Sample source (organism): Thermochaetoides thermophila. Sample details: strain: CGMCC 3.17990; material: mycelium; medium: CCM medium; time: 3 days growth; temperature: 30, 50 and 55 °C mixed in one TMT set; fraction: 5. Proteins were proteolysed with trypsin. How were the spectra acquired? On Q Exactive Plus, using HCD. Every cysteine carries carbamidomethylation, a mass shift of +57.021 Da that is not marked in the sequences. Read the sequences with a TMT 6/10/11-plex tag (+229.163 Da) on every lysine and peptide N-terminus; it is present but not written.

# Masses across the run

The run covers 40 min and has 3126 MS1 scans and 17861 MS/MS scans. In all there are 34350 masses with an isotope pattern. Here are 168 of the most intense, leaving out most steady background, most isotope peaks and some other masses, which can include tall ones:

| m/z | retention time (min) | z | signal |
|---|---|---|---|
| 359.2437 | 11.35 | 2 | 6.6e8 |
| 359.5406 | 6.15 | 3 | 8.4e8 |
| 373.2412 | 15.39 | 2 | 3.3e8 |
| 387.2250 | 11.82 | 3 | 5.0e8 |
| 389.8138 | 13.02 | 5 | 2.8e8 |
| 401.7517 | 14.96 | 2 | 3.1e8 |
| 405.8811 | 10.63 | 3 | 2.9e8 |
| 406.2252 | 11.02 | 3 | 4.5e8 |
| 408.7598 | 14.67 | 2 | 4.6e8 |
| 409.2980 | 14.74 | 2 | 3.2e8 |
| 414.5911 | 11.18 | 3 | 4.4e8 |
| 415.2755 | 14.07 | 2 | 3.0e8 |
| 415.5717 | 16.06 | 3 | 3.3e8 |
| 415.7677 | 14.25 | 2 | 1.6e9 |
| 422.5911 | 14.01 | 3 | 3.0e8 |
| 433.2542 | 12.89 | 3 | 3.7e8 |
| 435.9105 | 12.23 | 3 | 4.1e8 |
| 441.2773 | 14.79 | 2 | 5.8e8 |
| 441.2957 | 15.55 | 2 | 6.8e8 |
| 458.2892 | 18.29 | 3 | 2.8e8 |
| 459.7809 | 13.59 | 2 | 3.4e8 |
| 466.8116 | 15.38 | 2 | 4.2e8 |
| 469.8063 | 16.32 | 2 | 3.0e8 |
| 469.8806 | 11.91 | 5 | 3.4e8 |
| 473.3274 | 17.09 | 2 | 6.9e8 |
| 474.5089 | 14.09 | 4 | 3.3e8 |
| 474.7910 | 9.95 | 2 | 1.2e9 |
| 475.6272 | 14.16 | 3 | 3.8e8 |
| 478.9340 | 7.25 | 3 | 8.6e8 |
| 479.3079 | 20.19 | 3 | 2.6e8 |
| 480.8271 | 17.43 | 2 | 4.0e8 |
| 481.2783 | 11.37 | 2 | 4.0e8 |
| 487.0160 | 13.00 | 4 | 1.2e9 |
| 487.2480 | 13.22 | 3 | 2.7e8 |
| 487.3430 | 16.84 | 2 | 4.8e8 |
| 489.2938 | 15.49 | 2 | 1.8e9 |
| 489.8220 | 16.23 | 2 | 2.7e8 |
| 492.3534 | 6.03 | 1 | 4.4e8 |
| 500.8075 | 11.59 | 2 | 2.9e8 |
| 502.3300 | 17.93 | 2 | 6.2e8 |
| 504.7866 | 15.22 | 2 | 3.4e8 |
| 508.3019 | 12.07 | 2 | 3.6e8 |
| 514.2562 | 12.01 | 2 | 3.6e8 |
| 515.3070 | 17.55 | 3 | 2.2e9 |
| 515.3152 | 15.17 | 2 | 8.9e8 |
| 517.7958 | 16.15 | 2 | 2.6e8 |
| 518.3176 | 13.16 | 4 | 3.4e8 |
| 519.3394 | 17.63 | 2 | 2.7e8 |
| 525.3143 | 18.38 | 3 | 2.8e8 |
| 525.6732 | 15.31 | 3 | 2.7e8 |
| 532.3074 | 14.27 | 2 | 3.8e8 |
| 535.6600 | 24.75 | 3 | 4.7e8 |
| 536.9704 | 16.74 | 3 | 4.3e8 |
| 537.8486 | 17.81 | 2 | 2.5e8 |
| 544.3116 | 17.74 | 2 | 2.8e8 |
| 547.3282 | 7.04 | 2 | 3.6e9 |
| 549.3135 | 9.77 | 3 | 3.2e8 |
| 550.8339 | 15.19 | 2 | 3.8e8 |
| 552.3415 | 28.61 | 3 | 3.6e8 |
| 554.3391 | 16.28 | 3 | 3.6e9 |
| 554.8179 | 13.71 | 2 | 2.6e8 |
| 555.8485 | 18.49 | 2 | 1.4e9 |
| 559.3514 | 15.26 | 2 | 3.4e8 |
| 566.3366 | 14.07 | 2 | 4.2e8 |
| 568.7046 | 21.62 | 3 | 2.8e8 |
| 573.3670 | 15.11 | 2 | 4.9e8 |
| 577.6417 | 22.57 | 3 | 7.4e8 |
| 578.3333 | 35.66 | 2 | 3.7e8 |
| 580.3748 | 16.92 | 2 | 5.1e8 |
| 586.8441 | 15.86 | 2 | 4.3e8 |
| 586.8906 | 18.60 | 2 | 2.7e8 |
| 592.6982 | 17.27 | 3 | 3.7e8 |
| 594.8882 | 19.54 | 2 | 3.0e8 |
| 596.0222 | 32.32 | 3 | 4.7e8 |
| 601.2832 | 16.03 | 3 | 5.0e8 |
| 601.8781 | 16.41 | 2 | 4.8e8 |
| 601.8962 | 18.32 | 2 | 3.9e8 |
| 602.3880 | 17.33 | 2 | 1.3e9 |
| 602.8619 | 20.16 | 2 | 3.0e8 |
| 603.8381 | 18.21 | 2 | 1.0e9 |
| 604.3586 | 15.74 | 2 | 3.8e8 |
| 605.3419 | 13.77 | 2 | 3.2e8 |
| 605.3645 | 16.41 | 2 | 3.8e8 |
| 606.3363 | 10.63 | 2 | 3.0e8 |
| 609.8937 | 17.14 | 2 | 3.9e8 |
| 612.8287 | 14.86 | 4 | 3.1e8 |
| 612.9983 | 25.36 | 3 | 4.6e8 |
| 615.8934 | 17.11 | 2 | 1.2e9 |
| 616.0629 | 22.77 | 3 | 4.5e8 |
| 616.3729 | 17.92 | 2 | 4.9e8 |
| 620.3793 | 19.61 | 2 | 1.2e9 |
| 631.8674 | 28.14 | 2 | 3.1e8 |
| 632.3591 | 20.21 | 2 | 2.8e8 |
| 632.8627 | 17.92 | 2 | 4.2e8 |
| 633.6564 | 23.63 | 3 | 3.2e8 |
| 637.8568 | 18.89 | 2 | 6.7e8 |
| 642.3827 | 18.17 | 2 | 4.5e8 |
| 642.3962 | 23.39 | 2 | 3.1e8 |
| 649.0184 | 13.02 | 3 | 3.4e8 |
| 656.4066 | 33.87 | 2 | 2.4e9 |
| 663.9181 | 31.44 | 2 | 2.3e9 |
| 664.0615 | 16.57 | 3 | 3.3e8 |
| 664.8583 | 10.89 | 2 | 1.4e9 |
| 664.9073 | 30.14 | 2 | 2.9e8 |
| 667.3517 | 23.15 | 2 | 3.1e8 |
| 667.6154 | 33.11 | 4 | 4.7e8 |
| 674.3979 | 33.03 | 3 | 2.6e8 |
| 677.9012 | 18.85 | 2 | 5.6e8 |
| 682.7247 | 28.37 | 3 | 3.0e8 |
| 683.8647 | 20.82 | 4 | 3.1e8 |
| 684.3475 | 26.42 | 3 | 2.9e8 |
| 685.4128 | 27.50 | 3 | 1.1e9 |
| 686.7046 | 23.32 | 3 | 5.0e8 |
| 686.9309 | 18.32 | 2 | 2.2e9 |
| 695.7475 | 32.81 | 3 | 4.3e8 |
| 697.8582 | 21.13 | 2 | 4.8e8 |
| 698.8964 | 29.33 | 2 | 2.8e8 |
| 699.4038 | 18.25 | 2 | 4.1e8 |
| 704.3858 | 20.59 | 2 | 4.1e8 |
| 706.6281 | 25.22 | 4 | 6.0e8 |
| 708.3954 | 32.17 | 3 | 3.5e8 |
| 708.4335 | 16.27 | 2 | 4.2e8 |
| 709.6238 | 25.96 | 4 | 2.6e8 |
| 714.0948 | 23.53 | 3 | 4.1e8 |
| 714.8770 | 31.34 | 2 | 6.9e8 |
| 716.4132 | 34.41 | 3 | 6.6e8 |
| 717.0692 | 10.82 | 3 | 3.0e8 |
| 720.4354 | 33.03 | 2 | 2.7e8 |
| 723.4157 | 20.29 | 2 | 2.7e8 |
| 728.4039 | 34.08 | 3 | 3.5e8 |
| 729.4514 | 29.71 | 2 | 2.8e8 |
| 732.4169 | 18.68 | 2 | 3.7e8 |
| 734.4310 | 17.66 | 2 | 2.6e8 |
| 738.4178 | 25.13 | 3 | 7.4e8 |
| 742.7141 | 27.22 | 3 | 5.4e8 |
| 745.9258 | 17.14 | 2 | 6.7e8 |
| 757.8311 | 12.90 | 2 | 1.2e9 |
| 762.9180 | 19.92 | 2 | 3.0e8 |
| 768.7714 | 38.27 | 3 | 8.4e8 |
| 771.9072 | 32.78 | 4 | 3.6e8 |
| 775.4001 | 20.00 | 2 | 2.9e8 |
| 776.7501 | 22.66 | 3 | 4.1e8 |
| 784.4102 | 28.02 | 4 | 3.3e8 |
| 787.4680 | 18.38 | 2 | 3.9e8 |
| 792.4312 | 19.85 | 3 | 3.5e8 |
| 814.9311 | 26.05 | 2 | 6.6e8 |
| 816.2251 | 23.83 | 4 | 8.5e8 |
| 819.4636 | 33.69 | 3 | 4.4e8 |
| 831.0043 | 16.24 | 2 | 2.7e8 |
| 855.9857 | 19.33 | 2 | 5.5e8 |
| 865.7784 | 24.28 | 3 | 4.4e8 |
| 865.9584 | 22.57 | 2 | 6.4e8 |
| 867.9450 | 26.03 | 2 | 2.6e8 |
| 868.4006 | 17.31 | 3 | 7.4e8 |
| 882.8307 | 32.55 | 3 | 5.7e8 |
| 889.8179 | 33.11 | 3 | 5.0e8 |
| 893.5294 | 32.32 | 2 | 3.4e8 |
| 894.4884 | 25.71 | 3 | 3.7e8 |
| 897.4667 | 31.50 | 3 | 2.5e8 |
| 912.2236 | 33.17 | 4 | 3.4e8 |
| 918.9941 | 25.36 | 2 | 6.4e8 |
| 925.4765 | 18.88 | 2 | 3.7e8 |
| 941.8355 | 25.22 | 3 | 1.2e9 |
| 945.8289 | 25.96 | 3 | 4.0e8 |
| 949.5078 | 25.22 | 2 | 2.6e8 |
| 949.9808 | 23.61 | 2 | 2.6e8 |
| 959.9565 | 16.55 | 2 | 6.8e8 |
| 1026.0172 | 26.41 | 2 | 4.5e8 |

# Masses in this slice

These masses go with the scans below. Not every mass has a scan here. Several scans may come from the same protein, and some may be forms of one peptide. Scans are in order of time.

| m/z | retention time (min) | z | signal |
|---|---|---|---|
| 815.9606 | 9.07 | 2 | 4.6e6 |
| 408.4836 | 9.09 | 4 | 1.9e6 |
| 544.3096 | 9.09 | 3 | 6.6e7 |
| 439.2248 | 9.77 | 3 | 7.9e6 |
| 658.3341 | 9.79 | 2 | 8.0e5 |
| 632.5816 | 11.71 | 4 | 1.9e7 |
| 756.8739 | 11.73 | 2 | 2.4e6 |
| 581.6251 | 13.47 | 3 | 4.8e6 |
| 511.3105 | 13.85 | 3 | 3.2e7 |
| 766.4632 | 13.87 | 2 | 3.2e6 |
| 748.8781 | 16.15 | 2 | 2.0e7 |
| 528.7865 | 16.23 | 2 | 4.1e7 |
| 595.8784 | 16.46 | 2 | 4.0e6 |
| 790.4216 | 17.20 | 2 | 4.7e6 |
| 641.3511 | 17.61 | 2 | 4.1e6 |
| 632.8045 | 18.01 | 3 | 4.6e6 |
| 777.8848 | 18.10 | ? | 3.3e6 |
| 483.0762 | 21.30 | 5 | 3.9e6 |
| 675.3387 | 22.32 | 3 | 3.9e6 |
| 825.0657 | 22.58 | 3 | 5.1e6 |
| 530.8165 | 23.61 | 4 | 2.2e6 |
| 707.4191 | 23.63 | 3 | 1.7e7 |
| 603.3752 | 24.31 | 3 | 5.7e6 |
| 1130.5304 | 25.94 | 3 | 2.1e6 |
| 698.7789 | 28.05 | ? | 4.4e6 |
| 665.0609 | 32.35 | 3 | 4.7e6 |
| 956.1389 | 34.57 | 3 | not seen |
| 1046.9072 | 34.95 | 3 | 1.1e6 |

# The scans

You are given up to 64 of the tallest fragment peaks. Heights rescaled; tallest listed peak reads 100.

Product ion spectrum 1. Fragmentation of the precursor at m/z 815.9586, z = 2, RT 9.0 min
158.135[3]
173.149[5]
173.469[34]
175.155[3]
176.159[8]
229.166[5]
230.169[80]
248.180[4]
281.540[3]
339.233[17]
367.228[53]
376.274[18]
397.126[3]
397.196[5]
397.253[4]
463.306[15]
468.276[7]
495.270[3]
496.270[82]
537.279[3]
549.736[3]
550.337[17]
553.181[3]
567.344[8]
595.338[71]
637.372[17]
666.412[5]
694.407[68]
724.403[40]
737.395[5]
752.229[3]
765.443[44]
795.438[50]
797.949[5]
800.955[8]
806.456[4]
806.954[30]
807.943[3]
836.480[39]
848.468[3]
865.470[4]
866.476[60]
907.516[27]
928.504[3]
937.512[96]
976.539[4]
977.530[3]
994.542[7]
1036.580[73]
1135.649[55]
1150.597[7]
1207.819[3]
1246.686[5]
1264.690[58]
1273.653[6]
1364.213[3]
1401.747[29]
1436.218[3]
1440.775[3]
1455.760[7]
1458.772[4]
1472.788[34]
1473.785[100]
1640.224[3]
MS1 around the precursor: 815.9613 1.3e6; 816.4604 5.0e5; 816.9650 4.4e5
Interpreted peaks:
230.169: tag ion
339.233: a1
367.228: b1
376.274: y1
463.306: y2
468.276: a2
496.270: b2
550.337: y3
567.344: a3
595.338: b3
637.372: y4
666.412: a4
694.407: b4
724.403: y5
765.443: b5
795.438: y6
806.954: precursor-18^2
836.480: b6
848.468: y7-18
866.476: y7
907.516: b7
937.512: y8
976.539: b8-18
994.542: b8
1036.580: y9
1135.649: y10
1150.597: b10-18
1246.686: y11-18
1264.690: y11
Best candidate: HEVVAAASSSSK
Estimated confidence: very high
Protein: D-xylose 1-dehydrogenase (NADP(+), D-xylono-1,5-lactone-forming) (CTHT_0008410, G0S017, Chaetomium thermophilum)

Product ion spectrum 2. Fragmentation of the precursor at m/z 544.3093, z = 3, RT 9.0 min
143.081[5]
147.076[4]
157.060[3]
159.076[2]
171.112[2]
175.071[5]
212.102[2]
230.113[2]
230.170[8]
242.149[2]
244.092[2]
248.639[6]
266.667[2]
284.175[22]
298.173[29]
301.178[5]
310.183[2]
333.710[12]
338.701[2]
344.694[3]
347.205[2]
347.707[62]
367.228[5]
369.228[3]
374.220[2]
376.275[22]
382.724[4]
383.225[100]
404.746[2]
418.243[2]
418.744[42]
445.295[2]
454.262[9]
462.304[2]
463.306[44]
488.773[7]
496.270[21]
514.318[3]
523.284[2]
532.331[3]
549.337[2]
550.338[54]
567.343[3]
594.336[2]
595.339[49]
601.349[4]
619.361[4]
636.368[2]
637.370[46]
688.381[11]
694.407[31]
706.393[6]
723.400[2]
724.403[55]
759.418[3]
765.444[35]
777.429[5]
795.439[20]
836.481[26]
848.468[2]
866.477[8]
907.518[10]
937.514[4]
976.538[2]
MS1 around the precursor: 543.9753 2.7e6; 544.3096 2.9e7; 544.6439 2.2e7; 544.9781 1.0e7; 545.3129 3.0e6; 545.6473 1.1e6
Same neutral mass as scan 1, at another charge and at about the same time. Shared peaks include that scan's y1, y2, y3, y4, y5, y6, y7 and y8.
Interpreted peaks:
143.081: internal AA
147.076: internal SS-28
157.060: internal SS-18
159.076: internal AS
171.112: internal VA
175.071: internal SS
212.102: internal AAS-18
230.113: internal AAS
230.170: tag ion
242.149: internal VAA
248.639: b2^2
266.667: y3-18^2
298.173: b3^2
310.183: y4-18^2
338.701: b4-18^2
347.707: b4^2
367.228: b1
374.220: b5-18^2
376.275: y1
383.225: b5^2
418.744: b6^2
445.295: y2-18
454.262: b7^2
463.306: y2
488.773: b8-18^2
496.270: b2
532.331: y3-18
550.338: y3
567.343: a3
595.339: b3
619.361: y4-18
637.370: y4
694.407: b4
706.393: y5-18
724.403: y5
765.444: b5
777.429: y6-18
795.439: y6
836.481: b6
848.468: y7-18
866.477: y7
907.518: b7
937.514: y8
976.538: b8-18
Best candidate: HEVVAAASSSSK
Estimated confidence: very high
Protein: D-xylose 1-dehydrogenase (NADP(+), D-xylono-1,5-lactone-forming) (CTHT_0008410, G0S017, Chaetomium thermophilum)

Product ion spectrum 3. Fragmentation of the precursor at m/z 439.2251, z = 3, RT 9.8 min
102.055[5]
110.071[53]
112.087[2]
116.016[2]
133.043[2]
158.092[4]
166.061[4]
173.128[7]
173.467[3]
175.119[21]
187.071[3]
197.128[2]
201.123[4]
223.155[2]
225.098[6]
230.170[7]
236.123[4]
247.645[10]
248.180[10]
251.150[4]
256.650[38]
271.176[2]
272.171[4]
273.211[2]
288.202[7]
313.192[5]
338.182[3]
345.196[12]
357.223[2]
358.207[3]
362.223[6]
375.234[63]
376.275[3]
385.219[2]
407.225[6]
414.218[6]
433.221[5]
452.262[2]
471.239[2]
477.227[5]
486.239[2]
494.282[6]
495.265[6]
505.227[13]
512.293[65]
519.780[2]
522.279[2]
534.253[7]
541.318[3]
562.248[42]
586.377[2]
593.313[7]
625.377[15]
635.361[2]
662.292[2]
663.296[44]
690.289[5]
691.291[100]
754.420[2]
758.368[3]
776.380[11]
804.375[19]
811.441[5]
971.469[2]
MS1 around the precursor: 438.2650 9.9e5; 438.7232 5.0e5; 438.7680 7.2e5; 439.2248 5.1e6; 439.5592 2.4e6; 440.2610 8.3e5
Interpreted peaks:
102.055: Imm-E
110.071: Imm-H
112.087: Imm-R-17
133.043: Imm-C(cam)
158.092: y1-17
173.128: internal SI-28
175.119: y1
187.071: internal GE
201.123: internal SI
223.155: internal IH-28
225.098: internal HS
230.170: tag ion
247.645: y4-18^2
251.150: internal IH
256.650: y4^2
271.176: y2-17
288.202: y2
313.192: y5^2
338.182: internal IHS
345.196: b1
357.223: y3-18
358.207: y3-17
375.234: y3
433.221: precursor-18^3
477.227: a2
486.239: y8^2
494.282: y4-18
495.265: y4-17
505.227: b2
512.293: y4
534.253: a3
562.248: b3
625.377: y5
663.296: a4
691.291: b4
754.420: y6
776.380: a5
804.375: b5
811.441: y7
971.469: y8
Best candidate: DCGEIHSIR
Estimated confidence: very high
Protein: U4/U6 snRNA-associated-splicing factor PRP24 (CTHT_0047040, G0S9S9, Chaetomium thermophilum)

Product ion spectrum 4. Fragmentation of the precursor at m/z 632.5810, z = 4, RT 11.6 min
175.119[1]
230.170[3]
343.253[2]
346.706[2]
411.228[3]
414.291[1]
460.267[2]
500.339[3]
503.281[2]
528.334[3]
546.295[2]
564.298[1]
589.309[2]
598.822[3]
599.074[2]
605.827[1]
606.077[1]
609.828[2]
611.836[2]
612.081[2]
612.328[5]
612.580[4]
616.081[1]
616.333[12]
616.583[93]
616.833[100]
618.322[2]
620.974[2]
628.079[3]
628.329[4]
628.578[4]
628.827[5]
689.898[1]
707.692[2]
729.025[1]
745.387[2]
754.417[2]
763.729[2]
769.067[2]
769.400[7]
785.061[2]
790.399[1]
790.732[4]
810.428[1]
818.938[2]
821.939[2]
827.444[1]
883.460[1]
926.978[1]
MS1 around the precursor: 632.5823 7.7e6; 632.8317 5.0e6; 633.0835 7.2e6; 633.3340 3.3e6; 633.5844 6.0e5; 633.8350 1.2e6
Interpreted peaks:
175.119: y1
230.170: tag ion
343.253: b1
346.706: y3^2
411.228: y4^2
414.291: b2
460.267: y7^3
500.339: a3
503.281: y8^3
528.334: b3
546.295: y9^3
589.309: y10^3
616.583: precursor-64^4
616.833: precursor-64^4 13C
618.322: y11^3
628.079: precursor-18^4
628.329: precursor-17^4
628.578: precursor-17^4 13C
628.827: precursor-17^4 13C2
689.898: y7^2
729.025: y14^3
754.417: y8^2
810.428: y9-17^2
818.938: y9^2
827.444: b6-64
883.460: y10^2
926.978: y11^2
Best candidate: LANM[Oxidation]SEEEAKEECKR
Estimated confidence: high
Protein: Obg-like ATPase 1 (CTHT_0053310, G0SDX2, Chaetomium thermophilum)

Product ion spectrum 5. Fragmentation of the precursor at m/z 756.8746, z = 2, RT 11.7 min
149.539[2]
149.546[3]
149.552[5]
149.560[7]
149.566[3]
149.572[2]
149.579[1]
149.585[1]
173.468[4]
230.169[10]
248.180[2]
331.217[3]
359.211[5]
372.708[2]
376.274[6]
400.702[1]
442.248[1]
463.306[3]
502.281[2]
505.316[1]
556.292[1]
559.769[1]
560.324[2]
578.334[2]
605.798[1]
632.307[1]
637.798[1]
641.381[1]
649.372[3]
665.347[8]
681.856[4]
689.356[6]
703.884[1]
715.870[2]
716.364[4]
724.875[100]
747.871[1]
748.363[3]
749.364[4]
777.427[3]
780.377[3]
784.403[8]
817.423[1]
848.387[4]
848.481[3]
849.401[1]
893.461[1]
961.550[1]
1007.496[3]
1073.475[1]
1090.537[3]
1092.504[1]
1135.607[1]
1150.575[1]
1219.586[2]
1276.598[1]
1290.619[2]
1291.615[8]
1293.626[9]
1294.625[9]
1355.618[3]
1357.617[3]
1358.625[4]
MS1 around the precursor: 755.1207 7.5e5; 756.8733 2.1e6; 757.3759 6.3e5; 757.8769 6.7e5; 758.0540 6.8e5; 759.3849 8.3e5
Interpreted peaks:
230.169: tag ion
331.217: a1
359.211: b1
376.274: y1
442.248: b2-64
505.316: y2
556.292: b3-64
665.347: y3
724.875: precursor-64^2
747.871: precursor-18^2
748.363: precursor-17^2
780.377: y4
784.403: b5-64
848.387: b5
893.461: y5
1007.496: y6
1073.475: b7-64
1090.537: y7-64
Best candidate: EM[Oxidation]NIDCEK
Estimated confidence: high
Protein: Large ribosomal subunit protein mL53 (CTHT_0054280, G0SBP2, Chaetomium thermophilum)

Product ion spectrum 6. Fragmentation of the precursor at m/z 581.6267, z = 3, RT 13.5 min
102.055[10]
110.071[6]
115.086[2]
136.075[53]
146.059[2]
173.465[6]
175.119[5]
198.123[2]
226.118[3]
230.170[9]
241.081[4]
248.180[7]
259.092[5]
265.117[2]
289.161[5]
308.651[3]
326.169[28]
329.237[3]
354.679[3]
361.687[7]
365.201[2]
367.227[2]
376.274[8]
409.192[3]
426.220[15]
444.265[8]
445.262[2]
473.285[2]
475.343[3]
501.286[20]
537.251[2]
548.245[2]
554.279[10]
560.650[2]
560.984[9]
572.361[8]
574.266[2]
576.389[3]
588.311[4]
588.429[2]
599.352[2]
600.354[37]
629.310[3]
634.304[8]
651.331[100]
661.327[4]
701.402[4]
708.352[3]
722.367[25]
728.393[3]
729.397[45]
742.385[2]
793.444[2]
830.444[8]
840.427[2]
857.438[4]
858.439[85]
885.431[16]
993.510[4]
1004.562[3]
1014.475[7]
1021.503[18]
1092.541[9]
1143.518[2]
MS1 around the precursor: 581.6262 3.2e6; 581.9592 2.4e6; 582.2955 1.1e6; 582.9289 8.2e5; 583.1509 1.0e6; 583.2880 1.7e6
Interpreted peaks:
102.055: Imm-E
110.071: Imm-H
136.075: Imm-Y
175.119: y1
198.123: internal PQ-28
226.118: internal PQ
230.170: tag ion
241.081: internal EE-18
259.092: internal EE
289.161: y2
326.169: y5^2
329.237: b1
361.687: y6^2
409.192: y3-17
426.220: y3
444.265: b2
501.286: b3
537.251: y4-17
554.279: y4
572.361: a4
600.354: b4
634.304: y5-17
651.331: y5
701.402: a5
722.367: y6
729.397: b5
830.444: a6
840.427: b6-18
858.439: b6
885.431: y7
993.510: a7
1014.475: y8
1021.503: b7
1092.541: b8
1143.518: y9
Best candidate: VN[Deamidated]GVEEYAPQHNR
Estimated confidence: very high
Protein: ENTH domain-containing protein (CTHT_0042580, G0SAK2, Chaetomium thermophilum)

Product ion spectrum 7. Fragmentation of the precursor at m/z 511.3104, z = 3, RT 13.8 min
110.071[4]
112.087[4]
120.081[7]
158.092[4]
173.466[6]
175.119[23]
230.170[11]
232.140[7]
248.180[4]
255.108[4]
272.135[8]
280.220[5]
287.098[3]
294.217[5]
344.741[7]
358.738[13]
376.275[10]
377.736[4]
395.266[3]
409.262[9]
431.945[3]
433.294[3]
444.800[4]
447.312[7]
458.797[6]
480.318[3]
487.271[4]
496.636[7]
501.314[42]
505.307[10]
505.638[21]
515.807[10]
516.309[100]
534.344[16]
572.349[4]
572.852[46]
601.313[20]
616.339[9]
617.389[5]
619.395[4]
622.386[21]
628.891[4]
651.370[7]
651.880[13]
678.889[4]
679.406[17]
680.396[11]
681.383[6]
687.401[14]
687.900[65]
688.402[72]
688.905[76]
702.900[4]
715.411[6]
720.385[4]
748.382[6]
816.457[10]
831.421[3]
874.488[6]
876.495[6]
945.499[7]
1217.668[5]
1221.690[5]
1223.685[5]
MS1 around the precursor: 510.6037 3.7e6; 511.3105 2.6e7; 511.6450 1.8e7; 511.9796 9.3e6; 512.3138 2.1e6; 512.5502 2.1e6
Interpreted peaks:
112.087: Imm-R-17
158.092: y1-17
175.119: y1
230.170: tag ion
272.135: y2-17
294.217: b1^2
358.738: b2^2
409.262: b3^2
458.797: b4^2
501.314: y4
505.307: precursor-18^3
505.638: precursor-17^3
516.309: b5^2
572.852: b6^2
616.339: y5
622.386: b7^2
679.406: b8^2
715.411: y6
816.457: y7
945.499: y8
Best candidate: KETVDLVNR
Estimated confidence: very high
Protein: Small ribosomal subunit protein mS29 (CTHT_0057250, G0SCH5, Chaetomium thermophilum)

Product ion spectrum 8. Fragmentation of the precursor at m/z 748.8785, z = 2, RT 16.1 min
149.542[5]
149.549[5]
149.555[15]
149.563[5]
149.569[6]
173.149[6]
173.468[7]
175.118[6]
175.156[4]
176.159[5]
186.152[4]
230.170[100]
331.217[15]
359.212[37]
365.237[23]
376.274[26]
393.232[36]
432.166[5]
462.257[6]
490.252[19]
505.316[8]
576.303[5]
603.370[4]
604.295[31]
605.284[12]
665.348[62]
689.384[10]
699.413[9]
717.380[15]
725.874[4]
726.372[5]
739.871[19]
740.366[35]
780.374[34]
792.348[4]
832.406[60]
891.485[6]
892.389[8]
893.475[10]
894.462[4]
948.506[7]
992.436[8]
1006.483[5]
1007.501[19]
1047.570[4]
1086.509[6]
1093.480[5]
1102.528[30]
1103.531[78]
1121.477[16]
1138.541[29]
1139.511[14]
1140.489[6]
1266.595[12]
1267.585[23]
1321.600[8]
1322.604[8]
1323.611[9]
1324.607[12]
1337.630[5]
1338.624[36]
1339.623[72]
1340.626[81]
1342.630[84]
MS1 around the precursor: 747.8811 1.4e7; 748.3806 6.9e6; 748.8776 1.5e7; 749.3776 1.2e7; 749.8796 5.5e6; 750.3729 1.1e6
Against scan 5, the neutral mass is about 15.99 Da lighter. The peaks in common include scan 5's b1, y1, y2, y3, y4 and y6. Moved by the same mass: that scan's b5 to 832.406.
Interpreted peaks:
230.170: tag ion
331.217: a1
359.212: b1
376.274: y1
462.257: a2
490.252: b2
505.316: y2
576.303: a3
604.295: b3
665.348: y3
689.384: a4
717.380: b4
739.871: precursor-18^2
740.366: precursor-17^2
780.374: y4
832.406: b5
992.436: b6
1007.501: y6
1093.480: a7
1121.477: b7
1138.541: y7
Best candidate: EMNIDCEK
Estimated confidence: very high
Protein: Large ribosomal subunit protein mL53 (CTHT_0054280, G0SBP2, Chaetomium thermophilum)

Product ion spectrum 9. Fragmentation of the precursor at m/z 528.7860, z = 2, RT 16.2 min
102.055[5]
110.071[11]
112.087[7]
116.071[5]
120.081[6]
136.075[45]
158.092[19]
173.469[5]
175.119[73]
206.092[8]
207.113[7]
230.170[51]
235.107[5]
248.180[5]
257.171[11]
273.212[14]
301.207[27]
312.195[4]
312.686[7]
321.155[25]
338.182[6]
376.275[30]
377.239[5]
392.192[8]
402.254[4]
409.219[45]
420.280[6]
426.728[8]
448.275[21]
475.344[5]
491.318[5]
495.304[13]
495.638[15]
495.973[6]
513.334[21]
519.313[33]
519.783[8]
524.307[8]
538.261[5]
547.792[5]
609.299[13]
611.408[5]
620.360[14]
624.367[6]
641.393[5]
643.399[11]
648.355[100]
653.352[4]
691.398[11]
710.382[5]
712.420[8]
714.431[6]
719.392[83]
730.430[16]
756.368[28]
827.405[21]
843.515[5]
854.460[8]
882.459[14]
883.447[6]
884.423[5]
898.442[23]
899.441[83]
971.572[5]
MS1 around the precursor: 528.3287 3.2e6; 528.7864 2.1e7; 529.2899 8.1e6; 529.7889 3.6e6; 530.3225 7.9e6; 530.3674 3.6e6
Interpreted peaks:
102.055: Imm-E
112.087: Imm-R-17
120.081: Imm-F
136.075: Imm-Y
158.092: y1-17
175.119: y1
207.113: internal AY-28
230.170: tag ion
235.107: internal AY
273.212: a1
301.207: b1
321.155: y2-17
338.182: y2
392.192: y3-17
409.219: y3
420.280: a2
448.275: b2
491.318: a3
519.313: b3
519.783: precursor-18^2
538.261: y4
609.299: y5
620.360: a4
648.355: b4
691.398: a5
719.392: b5
756.368: y6
854.460: a6
882.459: b6
Best candidate: AFAEAYR
Estimated confidence: very high
Protein: Mitochondrial import inner membrane translocase subunit TIM16 (CTHT_0044620, G0S956, Chaetomium thermophilum)

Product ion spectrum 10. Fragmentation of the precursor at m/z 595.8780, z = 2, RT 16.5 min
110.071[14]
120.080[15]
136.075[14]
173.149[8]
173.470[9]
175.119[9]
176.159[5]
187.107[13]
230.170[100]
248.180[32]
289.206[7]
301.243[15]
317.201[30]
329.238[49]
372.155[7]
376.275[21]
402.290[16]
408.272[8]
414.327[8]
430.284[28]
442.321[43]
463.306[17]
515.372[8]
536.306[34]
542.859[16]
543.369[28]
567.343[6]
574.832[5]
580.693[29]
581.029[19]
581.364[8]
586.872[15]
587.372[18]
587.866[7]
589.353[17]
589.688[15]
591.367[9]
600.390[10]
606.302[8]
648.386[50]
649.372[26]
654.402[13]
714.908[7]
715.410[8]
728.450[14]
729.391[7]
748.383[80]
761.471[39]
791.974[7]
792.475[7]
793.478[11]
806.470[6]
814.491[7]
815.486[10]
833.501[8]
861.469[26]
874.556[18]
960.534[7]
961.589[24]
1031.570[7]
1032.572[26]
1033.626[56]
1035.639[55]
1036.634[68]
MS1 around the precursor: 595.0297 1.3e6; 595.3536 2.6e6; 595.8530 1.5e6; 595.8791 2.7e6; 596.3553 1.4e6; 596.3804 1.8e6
Interpreted peaks:
230.170: tag ion
289.206: a1
317.201: b1
376.275: y1
402.290: a2
430.284: b2
463.306: y2
515.372: a3
543.369: b3
586.872: precursor-18^2
587.372: precursor-18^2 13C
591.367: y3
600.390: b4
648.386: y4
728.450: b5
761.471: y5
815.486: b6
874.556: y6
Best candidate: SILGQSK
Estimated confidence: very high
Protein: Uncharacterized protein (CTHT_0067230, G0SGQ9, Chaetomium thermophilum)

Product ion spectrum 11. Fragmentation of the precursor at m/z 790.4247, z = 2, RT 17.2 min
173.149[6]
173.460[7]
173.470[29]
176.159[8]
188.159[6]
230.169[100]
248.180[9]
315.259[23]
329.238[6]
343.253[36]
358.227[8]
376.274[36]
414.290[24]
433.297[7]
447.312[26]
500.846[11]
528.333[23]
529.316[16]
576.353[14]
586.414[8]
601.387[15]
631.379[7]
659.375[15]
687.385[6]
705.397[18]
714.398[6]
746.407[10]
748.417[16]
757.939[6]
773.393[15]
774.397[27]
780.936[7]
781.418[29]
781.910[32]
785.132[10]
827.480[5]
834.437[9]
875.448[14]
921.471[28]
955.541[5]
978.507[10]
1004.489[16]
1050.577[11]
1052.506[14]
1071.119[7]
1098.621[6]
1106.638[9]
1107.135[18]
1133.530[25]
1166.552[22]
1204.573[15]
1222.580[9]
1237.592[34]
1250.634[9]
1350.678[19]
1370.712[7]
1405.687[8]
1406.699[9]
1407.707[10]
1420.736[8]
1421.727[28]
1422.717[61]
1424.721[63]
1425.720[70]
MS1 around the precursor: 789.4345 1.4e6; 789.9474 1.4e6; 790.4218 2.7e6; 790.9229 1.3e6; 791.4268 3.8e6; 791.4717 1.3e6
Relative to scan 4, the neutral mass is about 947.46 Da lighter. The peaks in common include scan 4's b1, b2 and b3.
Interpreted peaks:
230.169: tag ion
315.259: a1
343.253: b1
376.274: y1
414.290: b2
447.312: y2
528.333: b3
576.353: y3
631.379: a4
659.375: b4
687.385: y4-18
705.397: y4
746.407: b5
781.418: precursor-18^2
781.910: precursor-17^2
834.437: y5
875.448: b6
921.471: y6
1004.489: b7
1052.506: y7
1133.530: b8
1166.552: y8
1204.573: b9
1237.592: y9
Best candidate: LANMSEEEAK
Estimated confidence: very high
Protein: Obg-like ATPase 1 (CTHT_0053310, G0SDX2, Chaetomium thermophilum)

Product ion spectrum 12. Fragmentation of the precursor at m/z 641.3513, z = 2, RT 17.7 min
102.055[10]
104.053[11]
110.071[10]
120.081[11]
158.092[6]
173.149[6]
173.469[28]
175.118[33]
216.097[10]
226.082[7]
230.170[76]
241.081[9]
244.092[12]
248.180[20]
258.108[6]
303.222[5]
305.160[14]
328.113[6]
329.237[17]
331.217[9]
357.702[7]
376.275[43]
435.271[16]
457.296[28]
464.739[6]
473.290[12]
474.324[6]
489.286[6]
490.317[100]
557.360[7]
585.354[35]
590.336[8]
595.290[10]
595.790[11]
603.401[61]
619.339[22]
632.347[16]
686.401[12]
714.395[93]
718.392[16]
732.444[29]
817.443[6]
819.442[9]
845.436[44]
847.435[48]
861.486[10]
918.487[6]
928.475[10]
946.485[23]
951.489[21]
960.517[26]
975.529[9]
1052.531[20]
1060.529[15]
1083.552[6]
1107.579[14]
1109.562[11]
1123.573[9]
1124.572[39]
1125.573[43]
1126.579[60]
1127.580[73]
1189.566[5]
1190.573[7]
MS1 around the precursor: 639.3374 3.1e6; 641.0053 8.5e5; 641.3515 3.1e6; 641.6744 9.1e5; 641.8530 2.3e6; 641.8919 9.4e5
Interpreted peaks:
102.055: Imm-E
120.081: Imm-F
158.092: y1-17
175.118: y1
230.170: tag ion
303.222: a1
305.160: y2-17
331.217: b1
435.271: y3
489.286: b3
590.336: b4
632.347: precursor-18^2
718.392: b5
819.442: a6
847.435: b6
951.489: y8
960.517: b7
1107.579: b8
Best candidate: TGTTQELFR
Estimated confidence: very high
Protein: U4/U6 snRNA-associated-splicing factor PRP24 (CTHT_0047040, G0S9S9, Chaetomium thermophilum)
Probably co-isolated: VQQEMTNEELNK [z=3] - y1 376.275, b2 457.296, y2 490.317, b3 585.354, y3 603.401, b4 714.395, y4 732.444, b5 845.436, y5 861.486, b6 946.485, y6 975.529, b7 1060.529, b8 1189.566

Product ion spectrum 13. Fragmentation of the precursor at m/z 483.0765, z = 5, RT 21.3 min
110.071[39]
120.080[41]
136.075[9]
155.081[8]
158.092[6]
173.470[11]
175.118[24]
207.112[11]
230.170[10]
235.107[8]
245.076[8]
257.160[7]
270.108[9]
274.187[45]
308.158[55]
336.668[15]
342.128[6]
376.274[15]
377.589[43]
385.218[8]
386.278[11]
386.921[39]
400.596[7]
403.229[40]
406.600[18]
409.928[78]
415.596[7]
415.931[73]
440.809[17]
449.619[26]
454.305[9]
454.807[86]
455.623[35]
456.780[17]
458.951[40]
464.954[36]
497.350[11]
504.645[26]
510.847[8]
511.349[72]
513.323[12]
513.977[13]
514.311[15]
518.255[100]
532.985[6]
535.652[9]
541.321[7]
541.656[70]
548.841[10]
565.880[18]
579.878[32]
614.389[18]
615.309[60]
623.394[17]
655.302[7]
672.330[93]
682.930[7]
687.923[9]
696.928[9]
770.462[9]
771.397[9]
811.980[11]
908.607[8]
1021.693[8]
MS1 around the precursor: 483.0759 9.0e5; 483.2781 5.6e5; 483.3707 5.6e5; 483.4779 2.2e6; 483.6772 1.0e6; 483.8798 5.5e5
Interpreted peaks:
110.071: Imm-H
120.080: Imm-F
155.081: internal GP
158.092: y1-17
175.118: y1
207.112: internal SF-28
230.170: tag ion
235.107: internal SF
245.076: internal DE
257.160: y2-17
270.108: internal GPD
274.187: y2
308.158: y5^2
336.668: y6^2
342.128: internal PDE
385.218: y3-18
386.278: b3^2
386.921: b6^3
403.229: y3
415.931: b7^3
454.807: b4^2
464.954: b8^3
511.349: b5^2
513.977: b9^3
514.311: b9^3 13C
518.255: y4
579.878: b6^2
614.389: b7-18^2
615.309: y5
623.394: b7^2
655.302: y6-17
672.330: y6
687.923: b8-18^2
696.928: b8^2
770.462: b9^2
771.397: y7
811.980: b10-18^2
908.607: b4
1021.693: b5
Best candidate: KALHLHSFFTVGPDEVR
Estimated confidence: very high
Protein: Obg-like ATPase 1 (CTHT_0053310, G0SDX2, Chaetomium thermophilum)

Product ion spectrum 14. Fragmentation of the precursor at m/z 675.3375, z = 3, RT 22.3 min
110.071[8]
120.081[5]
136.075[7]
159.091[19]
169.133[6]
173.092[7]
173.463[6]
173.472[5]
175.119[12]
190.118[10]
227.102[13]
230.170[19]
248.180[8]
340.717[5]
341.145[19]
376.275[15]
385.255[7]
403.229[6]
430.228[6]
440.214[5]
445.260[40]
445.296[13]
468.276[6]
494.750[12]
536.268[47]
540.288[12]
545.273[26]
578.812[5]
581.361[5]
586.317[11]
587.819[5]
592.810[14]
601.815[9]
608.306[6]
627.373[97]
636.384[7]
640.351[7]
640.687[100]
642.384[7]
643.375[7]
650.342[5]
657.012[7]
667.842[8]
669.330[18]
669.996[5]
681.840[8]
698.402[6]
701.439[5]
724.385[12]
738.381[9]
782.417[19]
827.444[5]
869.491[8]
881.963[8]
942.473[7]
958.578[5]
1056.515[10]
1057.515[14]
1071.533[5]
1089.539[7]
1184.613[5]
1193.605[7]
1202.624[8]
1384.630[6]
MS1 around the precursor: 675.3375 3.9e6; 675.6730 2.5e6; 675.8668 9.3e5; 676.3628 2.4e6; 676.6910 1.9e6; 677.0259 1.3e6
Interpreted peaks:
110.071: Imm-H
159.091: Imm-W
175.119: y1
230.170: tag ion
403.229: y3
445.260: b2
540.288: y4
669.330: y5
698.402: b5
782.417: y6
827.444: b6
942.473: b7
1056.515: b8
Best candidate: TNPVGEDNWLEHVER
Estimated confidence: very high
Protein: U4/U6 snRNA-associated-splicing factor PRP24 (CTHT_0047040, G0S9S9, Chaetomium thermophilum)

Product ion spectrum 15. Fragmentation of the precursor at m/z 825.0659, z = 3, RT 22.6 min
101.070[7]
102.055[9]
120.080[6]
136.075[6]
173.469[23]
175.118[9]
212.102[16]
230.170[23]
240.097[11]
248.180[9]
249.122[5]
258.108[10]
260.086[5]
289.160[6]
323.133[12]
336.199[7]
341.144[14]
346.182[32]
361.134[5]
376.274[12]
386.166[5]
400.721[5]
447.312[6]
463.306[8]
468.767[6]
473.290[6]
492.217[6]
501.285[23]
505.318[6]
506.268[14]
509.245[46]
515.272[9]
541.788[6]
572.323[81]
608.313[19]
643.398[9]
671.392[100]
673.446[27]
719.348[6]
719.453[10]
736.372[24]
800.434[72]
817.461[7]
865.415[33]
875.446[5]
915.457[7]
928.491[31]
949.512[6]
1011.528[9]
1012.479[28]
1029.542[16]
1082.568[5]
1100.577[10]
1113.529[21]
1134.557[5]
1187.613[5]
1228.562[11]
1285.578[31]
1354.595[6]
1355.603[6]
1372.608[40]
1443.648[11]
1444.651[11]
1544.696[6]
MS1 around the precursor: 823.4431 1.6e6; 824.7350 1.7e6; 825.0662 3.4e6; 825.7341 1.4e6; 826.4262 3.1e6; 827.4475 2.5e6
Interpreted peaks:
101.070: Imm-Q
102.055: Imm-E
120.080: Imm-F
136.075: Imm-Y
175.118: y1
230.170: tag ion
240.097: internal EQ-18
249.122: internal TF
258.108: internal EQ
260.086: internal SGD
289.160: y3
346.182: y4
361.134: internal SGDT
473.290: a3
492.217: y5-17
501.285: b3
509.245: y5
572.323: b4
608.313: y6
643.398: a5
671.392: b5
719.348: y7-17
736.372: y7
800.434: b6
865.415: y8
928.491: b7
1011.528: b8-18
1012.479: y9
1029.542: b8
1082.568: b9-18
1100.577: b9
1113.529: y10
1187.613: b10
1228.562: y11
1285.578: y12
1354.595: y13-18
1355.603: y13-18 13C
1372.608: y13
1443.648: y14
1444.651: y14 13C
1544.696: y15
Best candidate: DGVAVEQTASGDTFEQVYGGGR isolated at M+1
Estimated confidence: very high
Protein: Cleavage and polyadenylation specificity factor subunit 2 (CTHT_0017020, G0S2F2, Chaetomium thermophilum)

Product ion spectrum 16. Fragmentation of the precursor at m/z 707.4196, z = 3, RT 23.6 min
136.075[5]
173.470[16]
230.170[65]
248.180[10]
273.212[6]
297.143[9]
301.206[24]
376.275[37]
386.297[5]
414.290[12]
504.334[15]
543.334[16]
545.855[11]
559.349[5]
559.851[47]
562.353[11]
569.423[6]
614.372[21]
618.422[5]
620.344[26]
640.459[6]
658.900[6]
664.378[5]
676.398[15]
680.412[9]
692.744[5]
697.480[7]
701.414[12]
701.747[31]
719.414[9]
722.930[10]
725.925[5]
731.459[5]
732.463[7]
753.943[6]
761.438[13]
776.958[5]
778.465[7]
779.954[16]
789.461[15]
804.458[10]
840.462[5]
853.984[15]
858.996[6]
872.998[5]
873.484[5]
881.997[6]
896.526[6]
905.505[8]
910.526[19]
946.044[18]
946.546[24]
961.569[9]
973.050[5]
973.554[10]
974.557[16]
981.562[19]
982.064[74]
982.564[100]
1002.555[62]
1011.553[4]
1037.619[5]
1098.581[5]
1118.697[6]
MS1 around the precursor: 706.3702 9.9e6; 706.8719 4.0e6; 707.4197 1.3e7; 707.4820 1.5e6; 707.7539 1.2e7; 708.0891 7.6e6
Interpreted peaks:
230.170: tag ion
273.212: a1
301.206: b1
376.275: y1
386.297: a2
414.290: b2
543.334: b3
559.851: b6^2
562.353: y2
614.372: b4
658.900: b8^2
676.398: y3
680.412: y7^2
701.414: precursor-18^3
701.747: precursor-17^3
722.930: b9^2
753.943: y8^2
761.438: b5
779.954: b10^2
789.461: y9^2
804.458: y4
853.984: y10^2
872.998: b11^2
905.505: y5
910.526: y11^2
1002.555: y6
1118.697: b6
Best candidate: AIEAFKPTQNWK
Estimated confidence: very high
Protein: Small ribosomal subunit protein mS29 (CTHT_0057250, G0SCH5, Chaetomium thermophilum)

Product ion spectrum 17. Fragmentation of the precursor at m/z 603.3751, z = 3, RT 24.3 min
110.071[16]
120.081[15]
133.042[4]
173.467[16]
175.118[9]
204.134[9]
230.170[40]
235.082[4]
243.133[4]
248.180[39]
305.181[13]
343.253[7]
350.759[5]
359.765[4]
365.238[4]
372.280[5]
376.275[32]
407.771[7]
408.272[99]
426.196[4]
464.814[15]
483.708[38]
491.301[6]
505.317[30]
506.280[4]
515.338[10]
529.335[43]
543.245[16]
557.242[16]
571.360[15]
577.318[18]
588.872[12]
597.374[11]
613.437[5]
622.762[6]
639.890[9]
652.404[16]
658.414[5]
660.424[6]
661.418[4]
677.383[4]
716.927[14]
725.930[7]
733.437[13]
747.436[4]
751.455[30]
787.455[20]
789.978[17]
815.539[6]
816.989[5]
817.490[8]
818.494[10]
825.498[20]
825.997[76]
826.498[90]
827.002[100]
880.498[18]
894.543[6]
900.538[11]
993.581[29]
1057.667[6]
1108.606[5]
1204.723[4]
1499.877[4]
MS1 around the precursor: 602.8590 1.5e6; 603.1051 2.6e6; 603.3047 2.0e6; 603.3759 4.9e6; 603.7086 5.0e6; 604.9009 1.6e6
Interpreted peaks:
120.081: Imm-F
230.170: tag ion
343.253: b1
350.759: b2^2
376.275: y1
408.272: b3^2
464.814: b4^2
505.317: y2
529.335: b5^2
597.374: precursor-18^3
652.404: b7^2
716.927: b8^2
733.437: y8^2
751.455: y4
815.539: b3
880.498: y5
993.581: y6
1057.667: b5
1108.606: y7
1204.723: b6
Best candidate: LKDIEFVEK
Estimated confidence: very high
Protein: Obg-like ATPase 1 (CTHT_0053310, G0SDX2, Chaetomium thermophilum)

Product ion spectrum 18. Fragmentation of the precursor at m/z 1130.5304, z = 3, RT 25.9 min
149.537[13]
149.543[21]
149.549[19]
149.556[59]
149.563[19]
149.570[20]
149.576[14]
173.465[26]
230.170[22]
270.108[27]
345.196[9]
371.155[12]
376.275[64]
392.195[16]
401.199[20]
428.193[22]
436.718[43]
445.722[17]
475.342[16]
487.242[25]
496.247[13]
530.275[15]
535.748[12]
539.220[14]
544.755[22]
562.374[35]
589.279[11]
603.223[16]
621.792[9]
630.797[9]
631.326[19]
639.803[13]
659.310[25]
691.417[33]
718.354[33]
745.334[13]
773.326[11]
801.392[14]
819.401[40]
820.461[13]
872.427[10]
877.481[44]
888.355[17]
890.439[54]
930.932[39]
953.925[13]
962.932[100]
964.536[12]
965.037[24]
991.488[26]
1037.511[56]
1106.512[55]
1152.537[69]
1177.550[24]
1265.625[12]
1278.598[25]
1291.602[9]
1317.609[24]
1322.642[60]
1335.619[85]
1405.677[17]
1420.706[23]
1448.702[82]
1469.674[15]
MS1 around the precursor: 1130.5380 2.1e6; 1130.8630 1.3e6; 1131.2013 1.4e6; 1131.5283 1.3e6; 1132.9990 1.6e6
Interpreted peaks: nothing assigned
Best candidate: unassigned

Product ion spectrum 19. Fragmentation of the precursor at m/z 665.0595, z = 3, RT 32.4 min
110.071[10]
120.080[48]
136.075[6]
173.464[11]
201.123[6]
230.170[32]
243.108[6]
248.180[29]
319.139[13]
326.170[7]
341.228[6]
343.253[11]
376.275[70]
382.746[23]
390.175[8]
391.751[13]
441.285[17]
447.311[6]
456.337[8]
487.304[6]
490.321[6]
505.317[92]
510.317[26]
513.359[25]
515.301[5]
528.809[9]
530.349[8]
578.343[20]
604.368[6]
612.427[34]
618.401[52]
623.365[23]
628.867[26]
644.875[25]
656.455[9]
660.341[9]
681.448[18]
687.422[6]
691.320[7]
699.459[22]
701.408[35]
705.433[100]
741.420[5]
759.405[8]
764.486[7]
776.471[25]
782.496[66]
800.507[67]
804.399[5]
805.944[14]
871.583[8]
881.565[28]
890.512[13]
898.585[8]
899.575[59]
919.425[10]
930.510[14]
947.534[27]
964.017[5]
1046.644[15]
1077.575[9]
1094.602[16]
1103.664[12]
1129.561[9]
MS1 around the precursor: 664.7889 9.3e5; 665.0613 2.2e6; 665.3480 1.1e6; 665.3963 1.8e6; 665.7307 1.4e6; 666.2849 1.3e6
Interpreted peaks:
120.080: Imm-F
201.123: internal TV
230.170: tag ion
243.108: internal GNA
319.139: internal FGN
343.253: b1
376.275: y1
390.175: internal FGNA
456.337: b2
487.304: y2-18
505.317: y2
513.359: b3
612.427: b4
618.401: y3
681.448: b5-18
687.422: y4-18
699.459: b5
705.433: y4
776.471: y5
782.496: b6-18
800.507: b6
871.583: a7
881.565: b7-18
890.512: y6
899.575: b7
930.510: y7-17
947.534: y7
1046.644: b8
1077.575: y8-17
1094.602: y8
1103.664: b9
Best candidate: ILGVSTVFGNASLEK
Estimated confidence: very high
Protein: Uridine nucleosidase-like protein (CTHT_0053140, G0SDV6, Chaetomium thermophilum)

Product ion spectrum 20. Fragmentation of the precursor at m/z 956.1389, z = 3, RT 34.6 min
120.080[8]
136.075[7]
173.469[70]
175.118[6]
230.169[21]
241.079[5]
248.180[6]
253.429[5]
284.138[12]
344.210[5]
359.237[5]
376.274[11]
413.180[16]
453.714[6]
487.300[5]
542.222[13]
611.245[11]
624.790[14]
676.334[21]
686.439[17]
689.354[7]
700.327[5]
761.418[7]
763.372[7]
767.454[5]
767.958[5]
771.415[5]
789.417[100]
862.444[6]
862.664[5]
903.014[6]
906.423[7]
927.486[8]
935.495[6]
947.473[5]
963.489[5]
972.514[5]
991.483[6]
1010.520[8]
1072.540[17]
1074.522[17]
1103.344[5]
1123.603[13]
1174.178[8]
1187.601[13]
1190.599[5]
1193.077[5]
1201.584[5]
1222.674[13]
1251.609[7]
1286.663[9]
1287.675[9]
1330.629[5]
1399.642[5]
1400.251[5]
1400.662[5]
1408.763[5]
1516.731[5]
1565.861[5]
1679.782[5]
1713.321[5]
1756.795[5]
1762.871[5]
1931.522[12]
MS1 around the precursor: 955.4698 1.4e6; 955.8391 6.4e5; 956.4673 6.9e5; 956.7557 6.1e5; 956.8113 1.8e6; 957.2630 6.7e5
Interpreted peaks:
175.118: y1
230.169: tag ion
359.237: y3
413.180: internal PWE
487.300: y4
542.222: internal PWEE
676.334: b4
761.418: a5
763.372: y6
771.415: b5-18
789.417: b5
862.444: y7
927.486: y8-64
991.483: y8
1072.540: b7
1074.522: y9-64
1187.601: y10-64
1201.584: b8
1251.609: y10
1286.663: y11-64
1287.675: y11-64 13C
1330.629: b9
1399.642: b10-18
1516.731: b11
Best candidate: ESETLPWEESVVIM[Oxidation]EVM[Oxidation]EQALR
Estimated confidence: very high
Protein: D-xylose 1-dehydrogenase (NADP(+), D-xylono-1,5-lactone-forming) (CTHT_0008410, G0S017, Chaetomium thermophilum)

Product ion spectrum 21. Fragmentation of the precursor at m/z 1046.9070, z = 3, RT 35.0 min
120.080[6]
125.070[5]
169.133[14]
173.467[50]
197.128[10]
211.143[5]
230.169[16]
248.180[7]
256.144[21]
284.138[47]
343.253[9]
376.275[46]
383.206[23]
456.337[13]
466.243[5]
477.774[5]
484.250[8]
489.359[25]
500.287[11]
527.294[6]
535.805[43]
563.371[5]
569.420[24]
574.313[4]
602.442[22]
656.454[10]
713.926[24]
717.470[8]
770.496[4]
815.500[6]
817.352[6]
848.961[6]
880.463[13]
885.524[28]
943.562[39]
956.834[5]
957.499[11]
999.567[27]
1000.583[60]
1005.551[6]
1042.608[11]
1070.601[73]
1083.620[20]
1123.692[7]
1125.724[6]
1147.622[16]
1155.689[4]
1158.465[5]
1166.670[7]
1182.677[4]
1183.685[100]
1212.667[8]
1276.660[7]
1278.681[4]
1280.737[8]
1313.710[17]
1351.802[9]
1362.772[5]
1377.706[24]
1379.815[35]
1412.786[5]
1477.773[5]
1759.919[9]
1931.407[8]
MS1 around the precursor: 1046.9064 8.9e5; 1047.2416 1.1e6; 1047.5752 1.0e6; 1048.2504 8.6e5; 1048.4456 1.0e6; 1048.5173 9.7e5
Interpreted peaks:
169.133: internal PV-28
197.128: internal PV
211.143: internal LP
230.169: tag ion
256.144: internal PW-28
284.138: internal PW
343.253: b1
376.275: y1
383.206: internal VPW
456.337: b2
484.250: internal PWVT
489.359: y2
569.420: b3
574.313: y8^2
602.442: y3
656.454: b4
717.470: y4
770.496: b5
880.463: y13^2
885.524: b6
943.562: y6
999.567: b7
1000.583: y7
1042.608: a8
1070.601: b8
1083.620: y8-64
1147.622: y8
1155.689: a9
1166.670: b9-17
1183.685: b9
1212.667: y9-64
1276.660: y9
1280.737: b10
1313.710: y10-64
1351.802: a11
1362.772: b11-17
1377.706: y10
1379.815: b11
1412.786: y11-64
1759.919: y13
Best candidate: IILSNDNALPVPWVTEM[Oxidation]GPEDLLK
Estimated confidence: very high
Protein: Small ribosomal subunit protein mS29 (CTHT_0057250, G0SCH5, Chaetomium thermophilum)

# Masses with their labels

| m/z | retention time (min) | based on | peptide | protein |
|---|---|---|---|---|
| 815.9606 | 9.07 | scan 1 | HEVVAAASSSSK | D-xylose 1-dehydrogenase (NADP(+), D-xylono-1,5-lactone-forming) (G0S017) |
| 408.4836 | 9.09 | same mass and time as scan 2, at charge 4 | HEVVAAASSSSK | D-xylose 1-dehydrogenase (NADP(+), D-xylono-1,5-lactone-forming) (G0S017) |
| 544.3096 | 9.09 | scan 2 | HEVVAAASSSSK | D-xylose 1-dehydrogenase (NADP(+), D-xylono-1,5-lactone-forming) (G0S017) |
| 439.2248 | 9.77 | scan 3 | DCGEIHSIR | U4/U6 snRNA-associated-splicing factor PRP24 (G0S9S9) |
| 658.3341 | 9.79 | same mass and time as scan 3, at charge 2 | DCGEIHSIR | U4/U6 snRNA-associated-splicing factor PRP24 (G0S9S9) |
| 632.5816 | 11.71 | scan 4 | LANM[Oxidation]SEEEAKEECKR | Obg-like ATPase 1 (G0SDX2) |
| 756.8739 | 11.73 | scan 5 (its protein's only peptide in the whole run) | EM[Oxidation]NIDCEK | Large ribosomal subunit protein mL53 (G0SBP2) (rests on one peptide) |
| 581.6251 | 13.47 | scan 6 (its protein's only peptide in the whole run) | VN[Deamidated]GVEEYAPQHNR | ENTH domain-containing protein (G0SAK2) (rests on one peptide) |
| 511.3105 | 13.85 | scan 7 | KETVDLVNR | Small ribosomal subunit protein mS29 (G0SCH5) |
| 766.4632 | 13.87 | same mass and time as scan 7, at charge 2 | KETVDLVNR | Small ribosomal subunit protein mS29 (G0SCH5) |
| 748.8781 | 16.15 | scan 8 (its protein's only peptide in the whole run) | EMNIDCEK | Large ribosomal subunit protein mL53 (G0SBP2) (rests on one peptide) |
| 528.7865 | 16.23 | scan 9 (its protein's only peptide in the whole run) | AFAEAYR | Mitochondrial import inner membrane translocase subunit TIM16 (G0S956) (rests on one peptide) |
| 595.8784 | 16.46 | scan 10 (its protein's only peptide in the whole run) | SILGQSK | Uncharacterized protein (G0SGQ9) (rests on one peptide) |
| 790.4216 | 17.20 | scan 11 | LANMSEEEAK | Obg-like ATPase 1 (G0SDX2) |
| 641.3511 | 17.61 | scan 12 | TGTTQELFR | U4/U6 snRNA-associated-splicing factor PRP24 (G0S9S9) |
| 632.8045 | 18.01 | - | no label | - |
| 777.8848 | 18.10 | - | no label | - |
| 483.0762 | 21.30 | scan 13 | KALHLHSFFTVGPDEVR | Obg-like ATPase 1 (G0SDX2) |
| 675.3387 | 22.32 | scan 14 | TNPVGEDNWLEHVER | U4/U6 snRNA-associated-splicing factor PRP24 (G0S9S9) |
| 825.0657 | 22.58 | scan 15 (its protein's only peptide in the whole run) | DGVAVEQTASGDTFEQVYGGGR isolated at M+1 | Cleavage and polyadenylation specificity factor subunit 2 (G0S2F2) (rests on one peptide) |
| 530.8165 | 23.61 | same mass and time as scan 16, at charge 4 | AIEAFKPTQNWK | Small ribosomal subunit protein mS29 (G0SCH5) |
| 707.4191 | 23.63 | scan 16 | AIEAFKPTQNWK | Small ribosomal subunit protein mS29 (G0SCH5) |
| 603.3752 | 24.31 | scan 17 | LKDIEFVEK | Obg-like ATPase 1 (G0SDX2) |
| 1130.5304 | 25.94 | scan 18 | no label | - |
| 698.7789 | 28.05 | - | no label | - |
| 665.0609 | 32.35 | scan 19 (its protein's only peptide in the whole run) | ILGVSTVFGNASLEK | Uridine nucleosidase-like protein (G0SDV6) (rests on one peptide) |
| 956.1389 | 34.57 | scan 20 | ESETLPWEESVVIM[Oxidation]EVM[Oxidation]EQALR | D-xylose 1-dehydrogenase (NADP(+), D-xylono-1,5-lactone-forming) (G0S017) |
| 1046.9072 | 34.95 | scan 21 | IILSNDNALPVPWVTEM[Oxidation]GPEDLLK | Small ribosomal subunit protein mS29 (G0SCH5) |

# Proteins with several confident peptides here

- Scans 1, 2 and 20: 2 peptides of D-xylose 1-dehydrogenase (NADP(+), D-xylono-1,5-lactone-forming) (CTHT_0008410, G0S017, Chaetomium thermophilum). These scans cover residues 39-50 and 344-365 of its 391 residues.
- Scans 3, 12 and 14: 3 peptides of U4/U6 snRNA-associated-splicing factor PRP24 (CTHT_0047040, G0S9S9, Chaetomium thermophilum). These scans cover residues 2-16, 697-705 and 947-955 of its 1069 residues.
- Scans 4, 11, 13 and 17: 4 peptides of Obg-like ATPase 1 (CTHT_0053310, G0SDX2, Chaetomium thermophilum). These scans cover residues 291-299, 410-424 and 440-456 of its 594 residues.
- Scans 7, 16 and 21: 3 peptides of Small ribosomal subunit protein mS29 (CTHT_0057250, G0SCH5, Chaetomium thermophilum). These scans cover residues 102-125, 145-156 and 167-175 of its 487 residues.